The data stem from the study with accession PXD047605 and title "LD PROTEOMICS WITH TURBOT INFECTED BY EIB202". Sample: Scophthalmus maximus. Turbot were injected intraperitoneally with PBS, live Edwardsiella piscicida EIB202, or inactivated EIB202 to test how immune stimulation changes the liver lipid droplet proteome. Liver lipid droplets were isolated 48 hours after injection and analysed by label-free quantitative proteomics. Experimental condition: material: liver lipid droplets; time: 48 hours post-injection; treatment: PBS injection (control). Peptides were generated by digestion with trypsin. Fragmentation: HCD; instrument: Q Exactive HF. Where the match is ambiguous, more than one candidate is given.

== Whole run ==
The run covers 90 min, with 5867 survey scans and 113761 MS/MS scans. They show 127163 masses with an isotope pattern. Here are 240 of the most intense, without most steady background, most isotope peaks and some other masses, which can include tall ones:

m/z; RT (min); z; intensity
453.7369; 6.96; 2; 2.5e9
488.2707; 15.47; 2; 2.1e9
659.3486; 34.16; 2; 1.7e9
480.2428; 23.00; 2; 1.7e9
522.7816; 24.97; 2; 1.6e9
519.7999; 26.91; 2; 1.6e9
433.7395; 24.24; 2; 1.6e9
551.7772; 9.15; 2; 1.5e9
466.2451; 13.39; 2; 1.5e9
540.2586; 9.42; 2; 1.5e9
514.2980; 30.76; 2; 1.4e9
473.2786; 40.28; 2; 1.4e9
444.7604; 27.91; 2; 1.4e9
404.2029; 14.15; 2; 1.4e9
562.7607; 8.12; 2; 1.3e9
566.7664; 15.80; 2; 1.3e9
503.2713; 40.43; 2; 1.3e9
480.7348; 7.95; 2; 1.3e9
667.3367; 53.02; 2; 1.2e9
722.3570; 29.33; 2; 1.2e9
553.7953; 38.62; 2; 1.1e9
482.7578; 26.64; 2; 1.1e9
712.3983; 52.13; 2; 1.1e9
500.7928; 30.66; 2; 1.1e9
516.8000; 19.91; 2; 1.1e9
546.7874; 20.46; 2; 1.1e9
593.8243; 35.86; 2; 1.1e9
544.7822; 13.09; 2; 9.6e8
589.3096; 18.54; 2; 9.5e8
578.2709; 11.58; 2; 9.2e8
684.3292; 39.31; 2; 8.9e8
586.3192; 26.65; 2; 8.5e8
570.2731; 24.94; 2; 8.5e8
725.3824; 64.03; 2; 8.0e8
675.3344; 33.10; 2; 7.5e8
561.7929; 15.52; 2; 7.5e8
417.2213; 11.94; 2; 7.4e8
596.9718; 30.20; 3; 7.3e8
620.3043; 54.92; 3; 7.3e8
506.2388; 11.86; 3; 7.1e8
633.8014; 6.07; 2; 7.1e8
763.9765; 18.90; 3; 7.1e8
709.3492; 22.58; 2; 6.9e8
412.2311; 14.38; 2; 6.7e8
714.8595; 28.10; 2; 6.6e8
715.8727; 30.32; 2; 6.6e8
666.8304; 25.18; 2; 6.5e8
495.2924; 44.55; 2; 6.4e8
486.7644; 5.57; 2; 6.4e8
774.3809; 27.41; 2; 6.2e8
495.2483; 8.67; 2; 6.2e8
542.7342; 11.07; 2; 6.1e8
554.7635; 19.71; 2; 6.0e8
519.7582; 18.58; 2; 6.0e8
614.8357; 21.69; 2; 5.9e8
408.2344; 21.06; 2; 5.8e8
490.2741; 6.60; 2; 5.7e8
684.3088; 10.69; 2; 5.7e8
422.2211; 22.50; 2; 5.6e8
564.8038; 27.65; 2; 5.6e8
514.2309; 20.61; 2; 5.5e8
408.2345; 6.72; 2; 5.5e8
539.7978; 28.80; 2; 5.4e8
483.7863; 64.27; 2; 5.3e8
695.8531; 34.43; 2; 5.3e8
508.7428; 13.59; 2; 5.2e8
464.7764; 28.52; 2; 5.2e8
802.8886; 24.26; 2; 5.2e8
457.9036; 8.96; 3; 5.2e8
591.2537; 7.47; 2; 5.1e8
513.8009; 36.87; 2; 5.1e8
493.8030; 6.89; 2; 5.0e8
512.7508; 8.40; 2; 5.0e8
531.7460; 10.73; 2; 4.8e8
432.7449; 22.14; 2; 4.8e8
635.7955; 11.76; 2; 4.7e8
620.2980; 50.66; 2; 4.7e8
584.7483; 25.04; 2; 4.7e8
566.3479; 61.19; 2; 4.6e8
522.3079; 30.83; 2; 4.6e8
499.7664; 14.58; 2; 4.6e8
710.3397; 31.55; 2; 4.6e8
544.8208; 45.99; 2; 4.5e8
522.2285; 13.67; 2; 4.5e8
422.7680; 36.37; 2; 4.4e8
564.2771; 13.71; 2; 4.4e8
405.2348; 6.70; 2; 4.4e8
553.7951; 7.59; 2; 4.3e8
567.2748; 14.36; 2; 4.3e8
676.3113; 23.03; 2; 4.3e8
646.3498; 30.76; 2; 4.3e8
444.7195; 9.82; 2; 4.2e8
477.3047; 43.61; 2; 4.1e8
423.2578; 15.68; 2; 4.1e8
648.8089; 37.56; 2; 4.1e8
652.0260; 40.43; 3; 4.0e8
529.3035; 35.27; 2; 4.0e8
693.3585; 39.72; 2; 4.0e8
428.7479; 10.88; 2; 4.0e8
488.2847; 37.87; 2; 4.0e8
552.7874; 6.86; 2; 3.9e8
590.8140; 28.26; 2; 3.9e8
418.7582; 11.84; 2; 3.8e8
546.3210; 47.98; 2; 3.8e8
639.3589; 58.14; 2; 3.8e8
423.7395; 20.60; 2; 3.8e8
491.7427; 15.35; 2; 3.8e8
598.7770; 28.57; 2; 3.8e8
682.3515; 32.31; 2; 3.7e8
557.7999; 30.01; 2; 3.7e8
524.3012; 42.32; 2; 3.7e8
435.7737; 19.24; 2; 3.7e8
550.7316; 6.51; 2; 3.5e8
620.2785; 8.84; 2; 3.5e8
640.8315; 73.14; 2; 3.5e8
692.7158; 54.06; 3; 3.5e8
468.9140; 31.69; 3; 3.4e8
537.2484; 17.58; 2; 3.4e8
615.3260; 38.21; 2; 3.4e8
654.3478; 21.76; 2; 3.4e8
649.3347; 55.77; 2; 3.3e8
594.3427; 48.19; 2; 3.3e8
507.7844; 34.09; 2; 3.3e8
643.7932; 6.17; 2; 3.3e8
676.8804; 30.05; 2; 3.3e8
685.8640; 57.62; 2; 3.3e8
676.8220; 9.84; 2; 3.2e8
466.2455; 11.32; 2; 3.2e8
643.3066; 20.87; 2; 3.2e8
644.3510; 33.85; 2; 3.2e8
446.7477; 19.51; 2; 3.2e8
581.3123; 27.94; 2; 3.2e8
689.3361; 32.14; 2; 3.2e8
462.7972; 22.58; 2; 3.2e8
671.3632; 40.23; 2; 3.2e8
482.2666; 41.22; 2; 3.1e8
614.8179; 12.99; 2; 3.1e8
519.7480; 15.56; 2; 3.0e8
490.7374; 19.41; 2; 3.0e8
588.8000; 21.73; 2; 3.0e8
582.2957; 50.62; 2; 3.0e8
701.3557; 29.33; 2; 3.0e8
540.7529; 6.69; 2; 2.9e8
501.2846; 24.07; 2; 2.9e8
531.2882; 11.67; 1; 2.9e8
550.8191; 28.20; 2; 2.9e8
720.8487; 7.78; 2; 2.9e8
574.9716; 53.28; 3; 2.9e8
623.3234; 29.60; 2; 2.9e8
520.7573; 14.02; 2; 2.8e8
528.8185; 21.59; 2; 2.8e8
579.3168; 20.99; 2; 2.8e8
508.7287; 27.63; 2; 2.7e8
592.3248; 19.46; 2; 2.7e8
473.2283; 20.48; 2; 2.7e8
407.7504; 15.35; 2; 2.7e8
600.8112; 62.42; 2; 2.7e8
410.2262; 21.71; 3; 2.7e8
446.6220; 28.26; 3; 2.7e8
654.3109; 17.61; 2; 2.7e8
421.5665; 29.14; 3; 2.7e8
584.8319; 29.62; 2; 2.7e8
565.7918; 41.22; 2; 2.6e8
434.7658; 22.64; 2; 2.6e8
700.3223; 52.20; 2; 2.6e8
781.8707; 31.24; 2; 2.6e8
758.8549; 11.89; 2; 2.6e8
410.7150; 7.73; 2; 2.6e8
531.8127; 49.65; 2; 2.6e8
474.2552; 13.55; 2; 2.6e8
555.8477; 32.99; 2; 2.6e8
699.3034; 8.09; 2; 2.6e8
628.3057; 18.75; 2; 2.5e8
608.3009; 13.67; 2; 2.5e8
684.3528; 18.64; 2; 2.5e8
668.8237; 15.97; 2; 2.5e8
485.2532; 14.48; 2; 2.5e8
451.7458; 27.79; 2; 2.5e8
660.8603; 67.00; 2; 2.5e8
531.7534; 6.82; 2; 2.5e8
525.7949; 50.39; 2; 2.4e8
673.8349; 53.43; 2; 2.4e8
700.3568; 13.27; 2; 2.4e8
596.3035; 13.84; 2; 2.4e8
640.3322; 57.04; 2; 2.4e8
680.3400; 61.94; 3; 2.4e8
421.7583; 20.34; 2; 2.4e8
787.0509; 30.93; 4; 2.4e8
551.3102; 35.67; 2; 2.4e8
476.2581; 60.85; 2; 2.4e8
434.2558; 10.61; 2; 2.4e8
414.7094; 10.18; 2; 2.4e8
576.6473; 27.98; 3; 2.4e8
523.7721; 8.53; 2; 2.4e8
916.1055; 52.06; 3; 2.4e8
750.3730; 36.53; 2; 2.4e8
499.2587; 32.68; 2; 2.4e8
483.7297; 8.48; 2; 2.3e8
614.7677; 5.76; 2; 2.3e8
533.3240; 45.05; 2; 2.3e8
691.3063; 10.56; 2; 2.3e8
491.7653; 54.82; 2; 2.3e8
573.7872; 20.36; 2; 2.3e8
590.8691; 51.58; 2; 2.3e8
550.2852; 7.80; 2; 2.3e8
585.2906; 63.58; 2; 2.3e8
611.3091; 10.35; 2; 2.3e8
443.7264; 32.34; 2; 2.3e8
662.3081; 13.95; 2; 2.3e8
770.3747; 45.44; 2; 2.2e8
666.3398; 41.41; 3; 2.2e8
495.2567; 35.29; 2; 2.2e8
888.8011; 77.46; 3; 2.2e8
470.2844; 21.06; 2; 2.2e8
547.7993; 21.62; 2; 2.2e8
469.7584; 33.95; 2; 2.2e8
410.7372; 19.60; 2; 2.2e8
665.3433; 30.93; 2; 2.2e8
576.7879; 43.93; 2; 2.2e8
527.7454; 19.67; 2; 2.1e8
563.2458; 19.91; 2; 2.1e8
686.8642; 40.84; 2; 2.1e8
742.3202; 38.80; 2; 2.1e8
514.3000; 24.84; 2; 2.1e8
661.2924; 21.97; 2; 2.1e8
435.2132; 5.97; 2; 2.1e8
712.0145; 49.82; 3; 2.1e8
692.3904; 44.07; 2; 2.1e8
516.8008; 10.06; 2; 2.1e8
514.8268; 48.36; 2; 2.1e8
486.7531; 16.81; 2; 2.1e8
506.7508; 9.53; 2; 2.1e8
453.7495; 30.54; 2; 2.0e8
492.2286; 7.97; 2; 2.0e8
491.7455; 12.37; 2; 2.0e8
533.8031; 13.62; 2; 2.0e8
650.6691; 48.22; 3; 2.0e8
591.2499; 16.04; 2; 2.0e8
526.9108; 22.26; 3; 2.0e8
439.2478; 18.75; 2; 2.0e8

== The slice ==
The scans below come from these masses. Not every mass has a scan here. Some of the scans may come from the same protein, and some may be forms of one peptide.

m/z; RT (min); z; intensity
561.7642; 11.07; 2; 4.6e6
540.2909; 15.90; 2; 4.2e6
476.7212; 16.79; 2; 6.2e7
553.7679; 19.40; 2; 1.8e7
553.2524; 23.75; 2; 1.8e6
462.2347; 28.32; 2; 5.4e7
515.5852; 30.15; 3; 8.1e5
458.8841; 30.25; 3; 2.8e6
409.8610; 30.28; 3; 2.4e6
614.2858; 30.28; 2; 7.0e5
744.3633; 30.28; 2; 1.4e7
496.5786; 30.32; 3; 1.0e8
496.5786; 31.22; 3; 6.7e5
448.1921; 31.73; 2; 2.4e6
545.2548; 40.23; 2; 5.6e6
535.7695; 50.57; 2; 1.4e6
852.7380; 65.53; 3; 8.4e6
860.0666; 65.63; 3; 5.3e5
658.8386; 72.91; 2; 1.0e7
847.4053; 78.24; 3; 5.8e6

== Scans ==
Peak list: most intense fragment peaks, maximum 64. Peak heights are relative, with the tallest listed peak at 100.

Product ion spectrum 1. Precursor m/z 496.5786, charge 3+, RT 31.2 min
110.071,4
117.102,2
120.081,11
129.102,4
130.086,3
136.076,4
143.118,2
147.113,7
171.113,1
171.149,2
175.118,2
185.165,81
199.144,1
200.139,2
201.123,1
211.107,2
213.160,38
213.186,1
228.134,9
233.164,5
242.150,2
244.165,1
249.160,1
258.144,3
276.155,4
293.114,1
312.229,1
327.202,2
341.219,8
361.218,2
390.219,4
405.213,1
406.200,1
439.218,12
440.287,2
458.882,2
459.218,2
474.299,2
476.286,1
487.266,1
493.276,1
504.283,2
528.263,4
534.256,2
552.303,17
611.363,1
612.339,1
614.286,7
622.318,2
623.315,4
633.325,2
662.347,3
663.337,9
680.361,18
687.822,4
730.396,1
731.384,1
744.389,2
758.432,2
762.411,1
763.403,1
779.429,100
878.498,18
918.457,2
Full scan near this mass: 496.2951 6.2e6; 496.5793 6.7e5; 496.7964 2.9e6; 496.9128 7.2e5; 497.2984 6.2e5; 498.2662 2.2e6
Call: LFGDHC[Carbamidomethyl]FHLVSR
Assignment confidence: 90%
Fragment matches: 175.118 is y_1, 361.218 is y_3, 474.299 is y_4, 611.363 is y_5, 758.432 is y_6, 918.457 is y_7, 528.263 is y_8^2, 614.286 is y_10^2, 687.822 is y_11^2, 458.882 is y_11^3, 233.164 is a_2, 110.071 is imm(H), 120.081 is imm(F), 459.218 is y_11^3 isotope
Another precursor seems to contribute: LVVQLYEK/2 at m/z 496.30, with 147.113 is y_1, 213.160 is b_2, 276.155 is y_2, 312.229 is b_3, 439.218 is y_3, 440.287 is b_4, 552.303 is y_4, 680.361 is y_5, 779.429 is y_6, 878.498 is y_7

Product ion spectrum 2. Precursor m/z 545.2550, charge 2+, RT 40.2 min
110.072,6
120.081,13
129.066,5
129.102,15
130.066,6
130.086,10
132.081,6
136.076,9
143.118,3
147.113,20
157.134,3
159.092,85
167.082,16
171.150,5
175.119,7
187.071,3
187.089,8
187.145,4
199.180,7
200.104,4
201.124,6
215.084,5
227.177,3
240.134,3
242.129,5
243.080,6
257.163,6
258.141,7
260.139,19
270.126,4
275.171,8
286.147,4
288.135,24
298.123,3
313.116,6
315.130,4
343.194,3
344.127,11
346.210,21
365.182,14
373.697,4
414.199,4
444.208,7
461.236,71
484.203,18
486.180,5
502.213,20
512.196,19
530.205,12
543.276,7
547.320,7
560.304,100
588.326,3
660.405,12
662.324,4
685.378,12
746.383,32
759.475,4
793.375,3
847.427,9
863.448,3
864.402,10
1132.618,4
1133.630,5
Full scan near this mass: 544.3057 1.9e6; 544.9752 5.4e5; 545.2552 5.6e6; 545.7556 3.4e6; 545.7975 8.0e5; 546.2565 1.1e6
Call: [Gln->pyro-Glu]-QMTWVDAQK
Assignment confidence: 99%
Fragment matches: 147.113 is y_1, 275.171 is y_2, 346.210 is y_3, 461.236 is y_4, 560.304 is y_5, 746.383 is y_6, 373.697 is y_6^2, 847.427 is y_7, 243.080 is b_2, 344.127 is b_3, 530.205 is b_4, 129.102 is y_1-18, 130.086 is y_1-17, 257.163 is y_2-18, 258.141 is y_2-17, 444.208 is y_4-17, 543.276 is y_5-17, 365.182 is y_6-17^2, 512.196 is b_4-18, 215.084 is a_2, 502.213 is a_4, 187.071 is int. DA, 200.104 is int. AQ, 260.139 is int. TW-28, 270.126 is int. TW-18, 288.135 is int. TW, 315.130 is int. DAQ, 414.199 is int. VDAQ, 159.092 is imm(W)

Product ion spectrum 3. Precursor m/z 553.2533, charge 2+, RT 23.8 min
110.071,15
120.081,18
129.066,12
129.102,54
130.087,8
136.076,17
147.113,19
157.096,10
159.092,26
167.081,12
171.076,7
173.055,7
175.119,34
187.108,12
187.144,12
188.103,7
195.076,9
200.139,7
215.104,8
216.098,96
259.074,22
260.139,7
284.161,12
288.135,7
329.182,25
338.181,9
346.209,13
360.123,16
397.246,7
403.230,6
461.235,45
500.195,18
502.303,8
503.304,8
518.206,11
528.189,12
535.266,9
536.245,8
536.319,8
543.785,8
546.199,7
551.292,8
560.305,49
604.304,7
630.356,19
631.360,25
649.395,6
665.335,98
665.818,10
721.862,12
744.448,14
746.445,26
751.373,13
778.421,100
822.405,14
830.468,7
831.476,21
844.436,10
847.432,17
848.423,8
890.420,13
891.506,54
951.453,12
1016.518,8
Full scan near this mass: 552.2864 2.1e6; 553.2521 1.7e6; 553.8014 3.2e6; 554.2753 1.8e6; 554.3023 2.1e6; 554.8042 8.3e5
Relative to scan 2, this peptide measures about 16.00 Da heavier. The peaks in common include that scan's y_1, y_3, y_4, y_5 and y_7. Moved by the same mass: that scan's b_2 to 259.074, b_3 to 360.123, b_4 to 546.199.
Call: [Gln->pyro-Glu]-QM[Oxidation]TWVDAQK
Assignment confidence: 98%
Fragment matches: 147.113 is y_1, 346.209 is y_3, 461.235 is y_4, 560.305 is y_5, 847.432 is y_7, 259.074 is b_2, 360.123 is b_3, 546.199 is b_4, 129.102 is y_1-18, 130.087 is y_1-17, 329.182 is y_3-17, 195.076 is b_2-64, 528.189 is b_4-18, 518.206 is a_4, 159.092 is imm(W)
Another precursor seems to contribute: TNIINNVYR/2 at m/z 553.80, with 175.119 is y_1, 216.098 is b_2, 338.181 is y_2, 551.292 is y_4, 665.335 is y_5, 778.421 is y_6, 891.506 is y_7

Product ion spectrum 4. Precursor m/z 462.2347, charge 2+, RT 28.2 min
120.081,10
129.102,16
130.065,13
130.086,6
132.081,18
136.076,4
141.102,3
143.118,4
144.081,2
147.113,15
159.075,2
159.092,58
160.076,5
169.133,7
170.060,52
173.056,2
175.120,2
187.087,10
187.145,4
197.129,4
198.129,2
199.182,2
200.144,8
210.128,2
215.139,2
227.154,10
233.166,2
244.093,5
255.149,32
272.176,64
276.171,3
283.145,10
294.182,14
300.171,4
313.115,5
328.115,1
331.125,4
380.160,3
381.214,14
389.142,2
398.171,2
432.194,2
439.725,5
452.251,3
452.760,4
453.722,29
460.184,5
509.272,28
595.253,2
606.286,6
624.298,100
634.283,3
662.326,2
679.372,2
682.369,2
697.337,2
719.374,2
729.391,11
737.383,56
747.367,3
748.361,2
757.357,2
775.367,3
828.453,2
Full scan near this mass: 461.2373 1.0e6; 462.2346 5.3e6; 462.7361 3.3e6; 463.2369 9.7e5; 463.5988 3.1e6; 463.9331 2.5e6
Call: WIDGASFK
Assignment confidence: 99%
Fragment matches: 147.113 is y_1, 294.182 is y_2, 381.214 is y_3, 452.251 is y_4, 509.272 is y_5, 624.298 is y_6, 737.383 is y_7, 300.171 is b_2, 129.102 is y_1-18, 130.086 is y_1-17, 276.171 is y_2-18, 606.286 is y_6-18, 719.374 is y_7-18, 272.176 is a_2, 453.722 is precursor-17^2, 159.075 is int. AS, 173.056 is int. DG, 244.093 is int. DGA, 331.125 is int. DGAS, 120.081 is imm(F), 159.092 is imm(W)

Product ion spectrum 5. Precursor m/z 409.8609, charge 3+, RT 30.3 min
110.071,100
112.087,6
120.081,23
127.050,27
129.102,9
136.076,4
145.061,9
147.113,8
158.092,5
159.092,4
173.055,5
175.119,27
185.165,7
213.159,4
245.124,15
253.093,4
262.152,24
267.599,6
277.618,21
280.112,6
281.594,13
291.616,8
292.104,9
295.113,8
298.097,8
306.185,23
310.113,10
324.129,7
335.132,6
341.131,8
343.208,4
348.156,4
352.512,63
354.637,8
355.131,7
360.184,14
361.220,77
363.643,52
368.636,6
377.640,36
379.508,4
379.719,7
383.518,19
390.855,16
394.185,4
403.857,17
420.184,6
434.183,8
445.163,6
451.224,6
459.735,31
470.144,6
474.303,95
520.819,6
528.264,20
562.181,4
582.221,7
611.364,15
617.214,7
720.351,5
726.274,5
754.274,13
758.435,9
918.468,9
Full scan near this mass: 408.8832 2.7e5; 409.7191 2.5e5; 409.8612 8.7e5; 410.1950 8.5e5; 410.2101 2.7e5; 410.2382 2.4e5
Compared with scan 1, the neutral mass is about 260.15 Da lighter. The peaks in common include that scan's y_1, y_3, y_4, y_5, y_6, y_7 and y_8^2.
Call: GDHC[Carbamidomethyl]FHLVSR
Assignment confidence: 99%
Fragment matches: 175.119 is y_1, 262.152 is y_2, 361.220 is y_3, 474.303 is y_4, 611.364 is y_5, 306.185 is y_5^2, 758.435 is y_6, 379.719 is y_6^2, 918.468 is y_7, 459.735 is y_7^2, 528.264 is y_8^2, 352.512 is y_8^3, 390.855 is y_9^3, 173.055 is b_2, 310.113 is b_3, 470.144 is b_4, 617.214 is b_5, 754.274 is b_6, 377.640 is b_6^2, 434.183 is b_7^2, 158.092 is y_1-17, 245.124 is y_2-17, 343.208 is y_3-18, 451.224 is y_7-17^2, 292.104 is b_3-18, 368.636 is b_6-18^2, 145.061 is a_2, 726.274 is a_6, 403.857 is precursor-18^3, 185.165 is int. LV-28, 213.159 is int. LV, 253.093 is int. DH, 298.097 is int. HC[Carbamidomethyl], 445.163 is int. HC[Carbamidomethyl]F, 582.221 is int. HC[Carbamidomethyl]FH, 110.071 is imm(H), 112.087 is imm(R-17), 120.081 is imm(F)

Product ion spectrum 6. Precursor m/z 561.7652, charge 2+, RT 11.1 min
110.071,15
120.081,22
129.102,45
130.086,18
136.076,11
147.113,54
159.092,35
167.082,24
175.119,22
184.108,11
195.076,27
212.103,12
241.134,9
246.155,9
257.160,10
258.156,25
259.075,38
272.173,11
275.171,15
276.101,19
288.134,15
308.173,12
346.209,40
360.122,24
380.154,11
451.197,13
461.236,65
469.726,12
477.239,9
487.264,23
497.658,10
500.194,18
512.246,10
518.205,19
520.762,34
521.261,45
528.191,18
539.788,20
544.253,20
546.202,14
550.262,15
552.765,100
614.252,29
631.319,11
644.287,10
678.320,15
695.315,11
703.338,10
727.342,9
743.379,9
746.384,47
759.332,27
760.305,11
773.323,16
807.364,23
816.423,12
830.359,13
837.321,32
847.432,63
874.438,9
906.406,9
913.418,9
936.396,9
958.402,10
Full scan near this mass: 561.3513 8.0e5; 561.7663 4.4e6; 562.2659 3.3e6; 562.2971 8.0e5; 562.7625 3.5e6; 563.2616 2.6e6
Against scan 3, this peptide measures about 17.02 Da heavier. Recurring here: scan 3's y_1, y_3, y_4 and y_7. Shifted by that mass: scan 3's b_2 to 276.101.
Call: QM[Oxidation]TWVDAQK
Assignment confidence: 99%
Fragment matches: 147.113 is y_1, 275.171 is y_2, 346.209 is y_3, 461.236 is y_4, 746.384 is y_6, 847.432 is y_7, 276.101 is b_2, 129.102 is y_1-18, 130.086 is y_1-17, 257.160 is y_2-18, 212.103 is b_2-64, 259.075 is b_2-17, 360.122 is b_3-17, 546.202 is b_4-17, 644.287 is b_5-18, 760.305 is b_6-17, 958.402 is b_8-18, 552.765 is precursor-18^2, 288.134 is int. TW, 159.092 is imm(W)

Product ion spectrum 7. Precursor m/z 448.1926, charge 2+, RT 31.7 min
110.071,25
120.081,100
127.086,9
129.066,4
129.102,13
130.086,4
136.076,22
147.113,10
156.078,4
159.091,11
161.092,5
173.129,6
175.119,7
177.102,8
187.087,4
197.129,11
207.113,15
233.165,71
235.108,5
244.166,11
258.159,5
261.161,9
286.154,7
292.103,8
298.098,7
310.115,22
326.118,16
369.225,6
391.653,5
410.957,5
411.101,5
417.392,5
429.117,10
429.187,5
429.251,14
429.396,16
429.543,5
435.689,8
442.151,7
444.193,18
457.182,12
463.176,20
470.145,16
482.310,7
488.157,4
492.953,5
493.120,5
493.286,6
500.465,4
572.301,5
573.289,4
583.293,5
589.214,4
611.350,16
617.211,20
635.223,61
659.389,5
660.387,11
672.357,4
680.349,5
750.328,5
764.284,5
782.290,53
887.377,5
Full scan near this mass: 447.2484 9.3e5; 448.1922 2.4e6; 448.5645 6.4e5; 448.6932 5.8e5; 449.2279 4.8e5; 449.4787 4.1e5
Call: LFGDHC[Carbamidomethyl]F
Assignment confidence: 80%
Fragment matches: 326.118 is y_2, 463.176 is y_3, 635.223 is y_5, 782.290 is y_6, 391.653 is y_6^2, 261.161 is b_2, 617.211 is y_5-18, 764.284 is y_6-18, 233.165 is a_2, 298.098 is int. HC[Carbamidomethyl], 310.115 is int. GDH, 457.182 is int. FGDH, 470.145 is int. GDHC[Carbamidomethyl], 110.071 is imm(H), 120.081 is imm(F)

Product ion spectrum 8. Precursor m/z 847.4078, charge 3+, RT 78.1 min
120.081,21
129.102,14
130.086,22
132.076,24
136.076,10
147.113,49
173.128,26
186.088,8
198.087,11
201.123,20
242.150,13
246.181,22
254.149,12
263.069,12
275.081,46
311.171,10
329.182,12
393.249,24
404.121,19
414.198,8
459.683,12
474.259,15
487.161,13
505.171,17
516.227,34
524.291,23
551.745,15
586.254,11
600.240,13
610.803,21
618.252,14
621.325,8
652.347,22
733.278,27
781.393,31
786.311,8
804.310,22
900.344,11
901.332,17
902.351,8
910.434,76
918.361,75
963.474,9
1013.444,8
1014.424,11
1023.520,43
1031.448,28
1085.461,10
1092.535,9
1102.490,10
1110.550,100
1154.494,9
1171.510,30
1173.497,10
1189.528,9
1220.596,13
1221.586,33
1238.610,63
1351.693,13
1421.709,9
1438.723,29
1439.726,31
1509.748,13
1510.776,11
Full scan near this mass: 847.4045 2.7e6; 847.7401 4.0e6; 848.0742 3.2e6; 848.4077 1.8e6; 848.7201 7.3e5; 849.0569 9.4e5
Call: NC[Carbamidomethyl]ETLDANLASIQSIEEQMFVK
Assignment confidence: 99%
Fragment matches: 147.113 is y_1, 246.181 is y_2, 393.249 is y_3, 524.291 is y_4, 652.347 is y_5, 781.393 is y_6, 910.434 is y_7, 1023.520 is y_8, 1110.550 is y_9, 1238.610 is y_10, 1351.693 is y_11, 1438.723 is y_12, 1509.748 is y_13, 275.081 is b_2, 404.121 is b_3, 505.171 is b_4, 618.252 is b_5, 733.278 is b_6, 918.361 is b_8, 1031.448 is b_9, 1102.490 is b_10, 129.102 is y_1-18, 130.086 is y_1-17, 1092.535 is y_9-18, 1220.596 is y_10-18, 1221.586 is y_10-17, 610.803 is y_10-18^2, 1421.709 is y_12-17, 487.161 is b_4-18, 600.240 is b_5-18, 786.311 is b_7-18, 900.344 is b_8-18, 901.332 is b_8-17, 1013.444 is b_9-18, 1014.424 is b_9-17, 1085.461 is b_10-17, 1171.510 is b_11-18, 173.128 is int. SI-28, 186.088 is int. AN, 201.123 is int. SI, 242.150 is int. IQ, 311.171 is int. SIQ-18, 329.182 is int. SIQ, 414.198 is int. LDAN, 120.081 is imm(F), 1439.726 is y_12 isotope

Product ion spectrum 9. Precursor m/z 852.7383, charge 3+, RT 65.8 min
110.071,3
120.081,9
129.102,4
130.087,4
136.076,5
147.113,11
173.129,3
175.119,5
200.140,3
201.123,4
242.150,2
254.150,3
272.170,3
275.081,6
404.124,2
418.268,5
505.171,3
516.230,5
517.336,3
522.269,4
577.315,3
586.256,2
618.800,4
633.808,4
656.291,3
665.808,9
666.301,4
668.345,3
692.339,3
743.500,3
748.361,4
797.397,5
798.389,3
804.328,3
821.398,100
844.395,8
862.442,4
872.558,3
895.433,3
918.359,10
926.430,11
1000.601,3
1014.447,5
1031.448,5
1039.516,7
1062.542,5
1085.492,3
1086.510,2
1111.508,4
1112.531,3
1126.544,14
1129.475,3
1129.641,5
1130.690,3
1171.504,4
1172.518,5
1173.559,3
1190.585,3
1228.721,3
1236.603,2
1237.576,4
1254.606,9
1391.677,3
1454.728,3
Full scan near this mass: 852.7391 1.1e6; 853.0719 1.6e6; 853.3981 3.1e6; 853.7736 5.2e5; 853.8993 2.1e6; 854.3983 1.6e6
Relative to scan 8, the neutral mass is about 15.99 Da heavier. Recurring here: that scan's b_2, b_3, b_4, b_8, b_9 and y_1. Shifted by that mass: scan 8's y_5 to 668.345, y_6 to 797.397, y_7 to 926.430, y_8 to 1039.516, y_9 to 1126.544.
Call: NC[Carbamidomethyl]ETLDANLASIQSIEEQM[Oxidation]FVK
Assignment confidence: 99%
Fragment matches: 147.113 is y_1, 668.345 is y_5, 797.397 is y_6, 926.430 is y_7, 1039.516 is y_8, 1126.544 is y_9, 1254.606 is y_10, 1454.728 is y_12, 275.081 is b_2, 404.124 is b_3, 505.171 is b_4, 804.328 is b_7, 918.359 is b_8, 1031.448 is b_9, 129.102 is y_1-18, 130.087 is y_1-17, 1062.542 is y_9-64, 1236.603 is y_10-18, 1237.576 is y_10-17, 618.800 is y_10-18^2, 1171.504 is b_11-18, 120.081 is imm(F)

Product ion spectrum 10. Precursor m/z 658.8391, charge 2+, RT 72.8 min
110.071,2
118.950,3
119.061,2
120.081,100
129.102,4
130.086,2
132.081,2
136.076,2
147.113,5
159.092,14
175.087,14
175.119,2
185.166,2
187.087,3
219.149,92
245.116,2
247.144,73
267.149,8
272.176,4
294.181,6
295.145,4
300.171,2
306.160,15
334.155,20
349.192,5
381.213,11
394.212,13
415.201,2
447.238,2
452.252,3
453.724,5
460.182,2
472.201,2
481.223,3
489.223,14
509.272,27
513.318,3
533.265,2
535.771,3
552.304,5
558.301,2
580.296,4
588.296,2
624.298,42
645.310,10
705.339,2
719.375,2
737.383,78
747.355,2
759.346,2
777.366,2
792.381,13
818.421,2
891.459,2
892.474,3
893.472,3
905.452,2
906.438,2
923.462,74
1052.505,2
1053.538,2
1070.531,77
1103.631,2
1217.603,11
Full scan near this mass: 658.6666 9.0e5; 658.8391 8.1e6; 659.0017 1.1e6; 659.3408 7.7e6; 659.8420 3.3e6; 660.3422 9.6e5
Against scan 4, this peptide measures about 393.21 Da heavier. The peaks in common include that scan's y_1, y_2, y_3, y_4, y_5, y_6 and y_7.
Call: VFFWIDGASFK
Assignment confidence: 99%
Fragment matches: 147.113 is y_1, 294.181 is y_2, 381.213 is y_3, 452.252 is y_4, 509.272 is y_5, 624.298 is y_6, 737.383 is y_7, 923.462 is y_8, 1070.531 is y_9, 535.771 is y_9^2, 1217.603 is y_10, 247.144 is b_2, 394.212 is b_3, 580.296 is b_4, 129.102 is y_1-18, 130.086 is y_1-17, 719.375 is y_7-18, 905.452 is y_8-18, 906.438 is y_8-17, 453.724 is y_8-17^2, 219.149 is a_2, 267.149 is int. FF-28, 272.176 is int. WI-28, 295.145 is int. FF, 300.171 is int. WI, 306.160 is int. FW-28, 334.155 is int. FW, 415.201 is int. WID, 447.238 is int. FWI, 481.223 is int. FFW, 120.081 is imm(F), 159.092 is imm(W)

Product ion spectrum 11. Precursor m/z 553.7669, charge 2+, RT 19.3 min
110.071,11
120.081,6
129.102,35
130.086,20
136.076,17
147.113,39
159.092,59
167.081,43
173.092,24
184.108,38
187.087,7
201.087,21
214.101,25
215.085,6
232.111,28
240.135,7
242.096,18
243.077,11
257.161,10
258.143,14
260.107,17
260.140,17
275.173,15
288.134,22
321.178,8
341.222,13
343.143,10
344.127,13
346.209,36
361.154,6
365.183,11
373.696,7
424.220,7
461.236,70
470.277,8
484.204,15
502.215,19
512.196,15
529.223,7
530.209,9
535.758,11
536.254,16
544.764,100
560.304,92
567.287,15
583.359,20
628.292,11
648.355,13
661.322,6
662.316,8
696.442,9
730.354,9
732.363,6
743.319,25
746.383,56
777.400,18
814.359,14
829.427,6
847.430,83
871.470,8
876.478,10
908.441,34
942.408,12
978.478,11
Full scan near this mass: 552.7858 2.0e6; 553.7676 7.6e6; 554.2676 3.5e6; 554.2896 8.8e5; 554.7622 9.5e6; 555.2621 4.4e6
Relative to scan 6, this peptide measures about 16.00 Da lighter. Shared peaks include scan 6's y_1, y_2, y_3, y_4, y_6 and y_7. Shifted by that mass: scan 6's b_2 to 260.107.
Call: QMTWVDAQK
Assignment confidence: 99%
Fragment matches: 147.113 is y_1, 275.173 is y_2, 346.209 is y_3, 461.236 is y_4, 560.304 is y_5, 746.383 is y_6, 373.696 is y_6^2, 847.430 is y_7, 424.220 is y_7^2, 978.478 is y_8, 260.107 is b_2, 361.154 is b_3, 129.102 is y_1-18, 130.086 is y_1-17, 257.161 is y_2-18, 258.143 is y_2-17, 365.183 is y_6-17^2, 829.427 is y_7-18, 242.096 is b_2-18, 243.077 is b_2-17, 343.143 is b_3-18, 344.127 is b_3-17, 529.223 is b_4-18, 530.209 is b_4-17, 628.292 is b_5-18, 743.319 is b_6-18, 814.359 is b_7-18, 942.408 is b_8-18, 232.111 is a_2, 544.764 is precursor-18^2, 260.140 is int. TW-28, 288.134 is int. TW, 159.092 is imm(W)
Another precursor seems to contribute: AEMEDLVSSK/2 at m/z 554.76, with 201.087 is b_2, 321.178 is y_3, 648.355 is y_6, 777.400 is y_7, 908.441 is y_8

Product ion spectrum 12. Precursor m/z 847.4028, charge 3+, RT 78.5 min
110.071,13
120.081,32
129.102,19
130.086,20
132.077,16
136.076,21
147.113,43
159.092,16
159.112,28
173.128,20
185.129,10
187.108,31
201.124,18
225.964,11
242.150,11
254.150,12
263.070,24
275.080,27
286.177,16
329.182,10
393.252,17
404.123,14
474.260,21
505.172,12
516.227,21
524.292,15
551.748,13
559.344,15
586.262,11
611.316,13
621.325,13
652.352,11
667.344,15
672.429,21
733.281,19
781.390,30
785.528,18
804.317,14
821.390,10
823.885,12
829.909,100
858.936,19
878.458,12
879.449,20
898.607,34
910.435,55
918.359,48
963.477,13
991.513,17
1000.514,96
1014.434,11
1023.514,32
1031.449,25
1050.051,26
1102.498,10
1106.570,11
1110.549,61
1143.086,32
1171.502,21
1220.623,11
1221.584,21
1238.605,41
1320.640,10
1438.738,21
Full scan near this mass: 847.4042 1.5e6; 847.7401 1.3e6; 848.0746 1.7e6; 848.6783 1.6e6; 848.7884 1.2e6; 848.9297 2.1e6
Same precursor as scan 8 and at about the same time. Recurring here: that scan's y_4, y_5, y_6, y_7, y_8, y_9, y_10 and y_12.
Call: NC[Carbamidomethyl]ETLDANLASIQSIEEQMFVK
Assignment confidence: 99%
Fragment matches: 147.113 is y_1, 393.252 is y_3, 524.292 is y_4, 652.352 is y_5, 781.390 is y_6, 910.435 is y_7, 1023.514 is y_8, 1110.549 is y_9, 1238.605 is y_10, 1438.738 is y_12, 275.080 is b_2, 404.123 is b_3, 505.172 is b_4, 733.281 is b_6, 804.317 is b_7, 918.359 is b_8, 1031.449 is b_9, 1102.498 is b_10, 129.102 is y_1-18, 130.086 is y_1-17, 1221.584 is y_10-17, 667.344 is y_11-18^2, 1014.434 is b_9-17, 1171.502 is b_11-18, 173.128 is int. SI-28, 185.129 is int. LA, 201.124 is int. SI, 242.150 is int. IQ, 329.182 is int. SIQ, 120.081 is imm(F)

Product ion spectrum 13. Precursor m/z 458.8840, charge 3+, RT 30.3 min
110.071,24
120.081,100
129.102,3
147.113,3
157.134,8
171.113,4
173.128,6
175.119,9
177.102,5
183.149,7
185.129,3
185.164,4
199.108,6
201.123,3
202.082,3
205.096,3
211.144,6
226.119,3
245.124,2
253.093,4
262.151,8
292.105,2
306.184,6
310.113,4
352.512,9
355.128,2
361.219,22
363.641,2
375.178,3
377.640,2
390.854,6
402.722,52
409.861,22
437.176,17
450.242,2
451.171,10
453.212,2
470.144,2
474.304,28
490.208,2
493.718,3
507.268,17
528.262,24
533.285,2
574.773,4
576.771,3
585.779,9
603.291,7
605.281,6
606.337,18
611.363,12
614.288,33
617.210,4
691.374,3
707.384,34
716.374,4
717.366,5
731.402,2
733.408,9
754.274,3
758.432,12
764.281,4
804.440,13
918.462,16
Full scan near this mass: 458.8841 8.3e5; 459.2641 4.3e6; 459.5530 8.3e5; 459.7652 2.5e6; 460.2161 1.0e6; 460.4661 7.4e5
Against scan 1, this peptide measures about 113.08 Da lighter. Recurring here: scan 1's y_1, y_3, y_4, y_5, y_6, y_7, y_8^2 and y_10^2.
Call: FGDHC[Carbamidomethyl]FHLVSR
Assignment confidence: 99%
Fragment matches: 175.119 is y_1, 262.151 is y_2, 361.219 is y_3, 474.304 is y_4, 611.363 is y_5, 306.184 is y_5^2, 758.432 is y_6, 918.462 is y_7, 528.262 is y_8^2, 352.512 is y_8^3, 585.779 is y_9^2, 390.854 is y_9^3, 614.288 is y_10^2, 409.861 is y_10^3, 205.096 is b_2, 617.210 is b_5, 764.281 is b_6, 451.171 is b_7^2, 245.124 is y_2-17, 576.771 is y_9-18^2, 605.281 is y_10-18^2, 177.102 is a_2, 453.212 is precursor-17^3, 253.093 is int. DH, 310.113 is int. GDH, 470.144 is int. GDHC[Carbamidomethyl], 110.071 is imm(H), 120.081 is imm(F)

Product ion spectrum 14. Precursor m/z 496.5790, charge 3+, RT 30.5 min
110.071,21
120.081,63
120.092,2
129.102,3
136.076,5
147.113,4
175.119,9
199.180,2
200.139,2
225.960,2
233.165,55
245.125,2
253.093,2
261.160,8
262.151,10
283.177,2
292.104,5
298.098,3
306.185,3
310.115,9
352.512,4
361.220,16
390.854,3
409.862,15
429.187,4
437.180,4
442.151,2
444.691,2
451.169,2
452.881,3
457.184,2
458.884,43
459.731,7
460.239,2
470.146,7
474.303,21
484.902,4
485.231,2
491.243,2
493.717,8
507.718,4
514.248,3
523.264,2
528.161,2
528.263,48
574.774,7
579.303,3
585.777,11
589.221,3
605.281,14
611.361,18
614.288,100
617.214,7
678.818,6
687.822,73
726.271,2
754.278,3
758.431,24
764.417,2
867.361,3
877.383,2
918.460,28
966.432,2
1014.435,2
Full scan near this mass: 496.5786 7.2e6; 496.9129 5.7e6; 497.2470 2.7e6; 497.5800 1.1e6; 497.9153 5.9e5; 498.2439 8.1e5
The same precursor as scan 1. Shared peaks include that scan's y_4, y_5, y_6, y_7, y_8^2, y_10^2, y_11^2 and y_11^3.
Call: LFGDHC[Carbamidomethyl]FHLVSR
Assignment confidence: 99%
Fragment matches: 175.119 is y_1, 262.151 is y_2, 361.220 is y_3, 474.303 is y_4, 611.361 is y_5, 306.185 is y_5^2, 758.431 is y_6, 918.460 is y_7, 459.731 is y_7^2, 528.263 is y_8^2, 585.777 is y_9^2, 390.854 is y_9^3, 614.288 is y_10^2, 409.862 is y_10^3, 687.822 is y_11^2, 458.884 is y_11^3, 261.160 is b_2, 507.718 is b_8^2, 245.125 is y_2-17, 605.281 is y_10-18^2, 678.818 is y_11-18^2, 233.165 is a_2, 253.093 is int. DH, 298.098 is int. HC[Carbamidomethyl], 310.115 is int. GDH, 457.184 is int. FGDH, 470.146 is int. GDHC[Carbamidomethyl], 110.071 is imm(H), 120.081 is imm(F)

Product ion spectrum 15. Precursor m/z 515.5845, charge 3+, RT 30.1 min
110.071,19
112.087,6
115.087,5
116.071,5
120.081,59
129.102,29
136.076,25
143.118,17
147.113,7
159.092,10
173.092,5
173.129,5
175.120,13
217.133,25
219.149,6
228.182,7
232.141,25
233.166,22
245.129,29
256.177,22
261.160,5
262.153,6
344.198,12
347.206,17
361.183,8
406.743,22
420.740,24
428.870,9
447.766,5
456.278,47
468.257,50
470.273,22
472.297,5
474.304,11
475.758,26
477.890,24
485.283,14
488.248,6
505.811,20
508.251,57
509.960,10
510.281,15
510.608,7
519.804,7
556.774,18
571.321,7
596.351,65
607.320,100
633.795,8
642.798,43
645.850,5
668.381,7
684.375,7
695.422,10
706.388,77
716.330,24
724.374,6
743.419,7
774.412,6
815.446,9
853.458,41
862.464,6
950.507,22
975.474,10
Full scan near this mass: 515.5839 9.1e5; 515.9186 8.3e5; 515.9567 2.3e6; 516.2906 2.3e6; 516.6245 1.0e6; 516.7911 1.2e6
Relative to scan 14, this peptide measures about 57.02 Da heavier. The peaks in common include scan 14's b_2, y_1, y_2 and y_4. Shifted by that mass, divided by the ion's charge: that scan's y_5 to 668.381, y_6 to 815.446, y_7 to 975.474, y_7^2 to 488.248, y_8^2 to 556.774.
Call: LFGDHC[Carbamidomethyl]FH[Carbamidomethyl]LVSR
Assignment confidence: 90%
Fragment matches: 175.120 is y_1, 262.153 is y_2, 474.304 is y_4, 668.381 is y_5, 815.446 is y_6, 975.474 is y_7, 488.248 is y_7^2, 556.774 is y_8^2, 642.798 is y_10^2, 428.870 is y_10^3, 716.330 is y_11^2, 477.890 is y_11^3, 261.160 is b_2, 245.129 is y_2-17, 344.198 is y_3-17, 633.795 is y_10-18^2, 233.166 is a_2, 110.071 is imm(H), 112.087 is imm(R-17), 120.081 is imm(F)

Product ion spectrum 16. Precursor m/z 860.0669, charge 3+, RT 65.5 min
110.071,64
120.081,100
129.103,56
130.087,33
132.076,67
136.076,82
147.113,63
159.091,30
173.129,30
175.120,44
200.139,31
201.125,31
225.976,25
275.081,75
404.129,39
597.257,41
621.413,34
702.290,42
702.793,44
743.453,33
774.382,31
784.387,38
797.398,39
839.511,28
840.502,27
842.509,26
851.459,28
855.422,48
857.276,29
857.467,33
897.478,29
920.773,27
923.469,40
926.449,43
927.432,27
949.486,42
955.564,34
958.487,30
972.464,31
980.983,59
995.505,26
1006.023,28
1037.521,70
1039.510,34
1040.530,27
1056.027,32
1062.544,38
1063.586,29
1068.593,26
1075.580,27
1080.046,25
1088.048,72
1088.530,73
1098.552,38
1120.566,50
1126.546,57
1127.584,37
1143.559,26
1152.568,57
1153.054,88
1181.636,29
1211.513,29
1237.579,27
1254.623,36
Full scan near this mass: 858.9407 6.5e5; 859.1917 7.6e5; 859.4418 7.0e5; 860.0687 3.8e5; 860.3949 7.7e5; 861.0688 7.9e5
Call: no reliable match

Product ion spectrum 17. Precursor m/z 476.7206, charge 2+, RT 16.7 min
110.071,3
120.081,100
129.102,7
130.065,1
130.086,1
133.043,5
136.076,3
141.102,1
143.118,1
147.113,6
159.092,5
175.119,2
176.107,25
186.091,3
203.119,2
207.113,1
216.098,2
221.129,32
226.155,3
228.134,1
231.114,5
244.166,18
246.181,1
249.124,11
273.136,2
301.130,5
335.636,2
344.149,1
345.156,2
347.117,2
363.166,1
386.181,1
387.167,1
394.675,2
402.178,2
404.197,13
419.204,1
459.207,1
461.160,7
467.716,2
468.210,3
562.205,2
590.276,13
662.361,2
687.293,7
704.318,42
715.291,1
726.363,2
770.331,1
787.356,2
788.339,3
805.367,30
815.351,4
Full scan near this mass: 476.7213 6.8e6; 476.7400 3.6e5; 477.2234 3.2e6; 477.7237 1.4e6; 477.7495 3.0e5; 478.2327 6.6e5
Call: FTNWC[Carbamidomethyl]PK
Assignment confidence: 99%
Fragment matches: 147.113 is y_1, 244.166 is y_2, 404.197 is y_3, 590.276 is y_4, 704.318 is y_5, 805.367 is y_6, 249.124 is b_2, 363.166 is b_3, 129.102 is y_1-18, 130.086 is y_1-17, 226.155 is y_2-18, 387.167 is y_3-17, 687.293 is y_5-17, 344.149 is y_5-17^2, 787.356 is y_6-18, 788.339 is y_6-17, 394.675 is y_6-17^2, 231.114 is b_2-18, 345.156 is b_3-18, 221.129 is a_2, 467.716 is precursor-18^2, 468.210 is precursor-17^2, 216.098 is int. TN, 273.136 is int. NW-28, 301.130 is int. NW, 347.117 is int. WC[Carbamidomethyl], 402.178 is int. TNW, 461.160 is int. NWC[Carbamidomethyl], 562.205 is int. TNWC[Carbamidomethyl], 120.081 is imm(F), 133.043 is imm(C(cam)), 159.092 is imm(W)

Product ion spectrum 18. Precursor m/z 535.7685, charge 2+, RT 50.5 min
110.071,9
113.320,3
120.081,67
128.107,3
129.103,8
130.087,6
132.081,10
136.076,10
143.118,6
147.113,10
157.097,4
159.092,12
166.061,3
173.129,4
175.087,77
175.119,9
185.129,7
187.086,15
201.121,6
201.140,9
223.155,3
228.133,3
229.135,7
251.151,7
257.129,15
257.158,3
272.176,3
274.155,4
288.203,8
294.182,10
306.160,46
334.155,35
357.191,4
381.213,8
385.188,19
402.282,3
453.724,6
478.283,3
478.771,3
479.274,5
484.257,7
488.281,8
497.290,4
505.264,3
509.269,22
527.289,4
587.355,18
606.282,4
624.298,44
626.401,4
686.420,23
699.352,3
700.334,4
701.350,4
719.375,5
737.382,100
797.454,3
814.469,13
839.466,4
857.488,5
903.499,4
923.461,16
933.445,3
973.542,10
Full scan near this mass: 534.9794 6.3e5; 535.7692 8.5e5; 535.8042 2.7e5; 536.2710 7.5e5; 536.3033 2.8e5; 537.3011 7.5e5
Compared with scan 4, this peptide measures about 147.07 Da heavier. Shared peaks include scan 4's y_1, y_2, y_3, y_5, y_6 and y_7.
Call: FWIDGASFK
Assignment confidence: 99%
Fragment matches: 147.113 is y_1, 294.182 is y_2, 381.213 is y_3, 509.269 is y_5, 624.298 is y_6, 737.382 is y_7, 923.461 is y_8, 334.155 is b_2, 129.103 is y_1-18, 130.087 is y_1-17, 606.282 is y_6-18, 719.375 is y_7-18, 453.724 is y_8-17^2, 306.160 is a_2, 120.081 is imm(F), 159.092 is imm(W)

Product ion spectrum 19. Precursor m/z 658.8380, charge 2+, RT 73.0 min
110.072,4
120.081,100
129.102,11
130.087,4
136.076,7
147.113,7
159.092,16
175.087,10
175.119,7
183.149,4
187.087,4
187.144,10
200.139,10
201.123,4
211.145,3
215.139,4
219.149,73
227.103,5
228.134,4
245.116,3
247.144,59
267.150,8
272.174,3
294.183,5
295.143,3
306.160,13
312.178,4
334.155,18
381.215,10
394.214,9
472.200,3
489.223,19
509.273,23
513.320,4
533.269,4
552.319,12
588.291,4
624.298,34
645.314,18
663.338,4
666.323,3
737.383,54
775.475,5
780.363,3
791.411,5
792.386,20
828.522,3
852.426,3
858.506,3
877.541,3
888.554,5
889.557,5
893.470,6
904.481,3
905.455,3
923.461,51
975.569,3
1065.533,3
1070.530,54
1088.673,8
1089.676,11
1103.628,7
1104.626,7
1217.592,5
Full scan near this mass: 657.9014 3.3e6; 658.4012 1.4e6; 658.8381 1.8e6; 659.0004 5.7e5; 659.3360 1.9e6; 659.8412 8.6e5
The same precursor as scan 10 and at about the same time. Recurring here: scan 10's y_2, y_3, y_5, y_6, y_7, y_8, y_9 and y_10.
Call: VFFWIDGASFK
Assignment confidence: 99%
Fragment matches: 147.113 is y_1, 294.183 is y_2, 381.215 is y_3, 509.273 is y_5, 624.298 is y_6, 737.383 is y_7, 923.461 is y_8, 1070.530 is y_9, 1217.592 is y_10, 247.144 is b_2, 394.214 is b_3, 129.102 is y_1-18, 130.087 is y_1-17, 905.455 is y_8-18, 219.149 is a_2, 267.150 is int. FF-28, 295.143 is int. FF, 306.160 is int. FW-28, 334.155 is int. FW, 120.081 is imm(F), 159.092 is imm(W)

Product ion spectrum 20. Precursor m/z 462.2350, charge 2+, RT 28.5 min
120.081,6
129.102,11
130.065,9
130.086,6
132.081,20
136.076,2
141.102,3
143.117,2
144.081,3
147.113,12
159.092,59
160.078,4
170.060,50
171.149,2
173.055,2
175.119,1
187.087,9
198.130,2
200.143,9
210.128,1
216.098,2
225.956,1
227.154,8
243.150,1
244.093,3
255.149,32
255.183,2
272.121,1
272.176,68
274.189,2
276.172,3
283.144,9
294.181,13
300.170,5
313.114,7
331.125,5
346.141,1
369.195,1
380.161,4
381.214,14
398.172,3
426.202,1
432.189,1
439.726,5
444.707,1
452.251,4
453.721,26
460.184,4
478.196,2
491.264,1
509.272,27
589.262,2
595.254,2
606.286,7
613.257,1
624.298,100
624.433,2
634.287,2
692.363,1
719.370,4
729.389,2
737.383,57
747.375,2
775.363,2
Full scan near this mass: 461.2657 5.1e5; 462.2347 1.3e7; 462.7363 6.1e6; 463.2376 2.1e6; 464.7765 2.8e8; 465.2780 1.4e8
Same precursor as scan 4 and at about the same time. The peaks in common include scan 4's b_2, y_1, y_2, y_3, y_4, y_5, y_6 and y_7.
Call: WIDGASFK
Assignment confidence: 99%
Fragment matches: 147.113 is y_1, 294.181 is y_2, 381.214 is y_3, 452.251 is y_4, 509.272 is y_5, 624.298 is y_6, 737.383 is y_7, 369.195 is y_7^2, 300.170 is b_2, 129.102 is y_1-18, 130.086 is y_1-17, 276.172 is y_2-18, 491.264 is y_5-18, 606.286 is y_6-18, 719.370 is y_7-18, 272.176 is a_2, 453.721 is precursor-17^2, 173.055 is int. DG, 216.098 is int. GAS, 244.093 is int. DGA, 331.125 is int. DGAS, 120.081 is imm(F), 159.092 is imm(W)

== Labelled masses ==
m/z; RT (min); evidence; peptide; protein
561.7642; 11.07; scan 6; QM[Oxidation]TWVDAQK; non-specific serine/threonine protein kinase (A0A6A4TKL0)
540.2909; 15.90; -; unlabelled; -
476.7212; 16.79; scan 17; FTNWC[Carbamidomethyl]PK; non-specific serine/threonine protein kinase (A0A6A4TKL0)
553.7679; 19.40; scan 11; QMTWVDAQK; non-specific serine/threonine protein kinase (A0A6A4TKL0)
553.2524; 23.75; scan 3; [Gln->pyro-Glu]-QM[Oxidation]TWVDAQK; non-specific serine/threonine protein kinase (A0A6A4TKL0)
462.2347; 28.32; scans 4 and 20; WIDGASFK; non-specific serine/threonine protein kinase (A0A6A4TKL0)
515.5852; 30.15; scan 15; LFGDHC[Carbamidomethyl]FH[Carbamidomethyl]LVSR; non-specific serine/threonine protein kinase (A0A6A4TKL0)
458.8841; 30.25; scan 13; FGDHC[Carbamidomethyl]FHLVSR; non-specific serine/threonine protein kinase (A0A6A4TKL0)
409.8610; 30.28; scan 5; GDHC[Carbamidomethyl]FHLVSR; non-specific serine/threonine protein kinase (A0A6A4TKL0)
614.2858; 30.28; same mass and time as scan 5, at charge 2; GDHC[Carbamidomethyl]FHLVSR; non-specific serine/threonine protein kinase (A0A6A4TKL0)
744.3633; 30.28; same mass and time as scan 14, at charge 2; LFGDHC[Carbamidomethyl]FHLVSR; non-specific serine/threonine protein kinase (A0A6A4TKL0)
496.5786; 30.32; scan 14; LFGDHC[Carbamidomethyl]FHLVSR; non-specific serine/threonine protein kinase (A0A6A4TKL0)
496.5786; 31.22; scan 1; LFGDHC[Carbamidomethyl]FHLVSR; non-specific serine/threonine protein kinase (A0A6A4TKL0)
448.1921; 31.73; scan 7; LFGDHC[Carbamidomethyl]F (uncertain); non-specific serine/threonine protein kinase (A0A6A4TKL0), if the peptide is right
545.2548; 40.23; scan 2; [Gln->pyro-Glu]-QMTWVDAQK; non-specific serine/threonine protein kinase (A0A6A4TKL0)
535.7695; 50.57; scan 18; FWIDGASFK; non-specific serine/threonine protein kinase (A0A6A4TKL0)
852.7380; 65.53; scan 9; NC[Carbamidomethyl]ETLDANLASIQSIEEQM[Oxidation]FVK; non-specific serine/threonine protein kinase (A0A6A4TKL0)
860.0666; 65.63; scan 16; unlabelled; -
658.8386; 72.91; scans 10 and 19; VFFWIDGASFK; non-specific serine/threonine protein kinase (A0A6A4TKL0)
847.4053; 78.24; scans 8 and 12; NC[Carbamidomethyl]ETLDANLASIQSIEEQMFVK; non-specific serine/threonine protein kinase (A0A6A4TKL0)

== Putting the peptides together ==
- Scans 1, 2, 3, 4, 5, 6, 8, 9, 10, 11, 12, 13, 14, 15, 17, 18, 19 and 20: 9 peptides of non-specific serine/threonine protein kinase (F2P81_004748, A0A6A4TKL0). These scans cover residues 43-85 and 110-127 of its 2672 residues. Scan 7 may belong here too.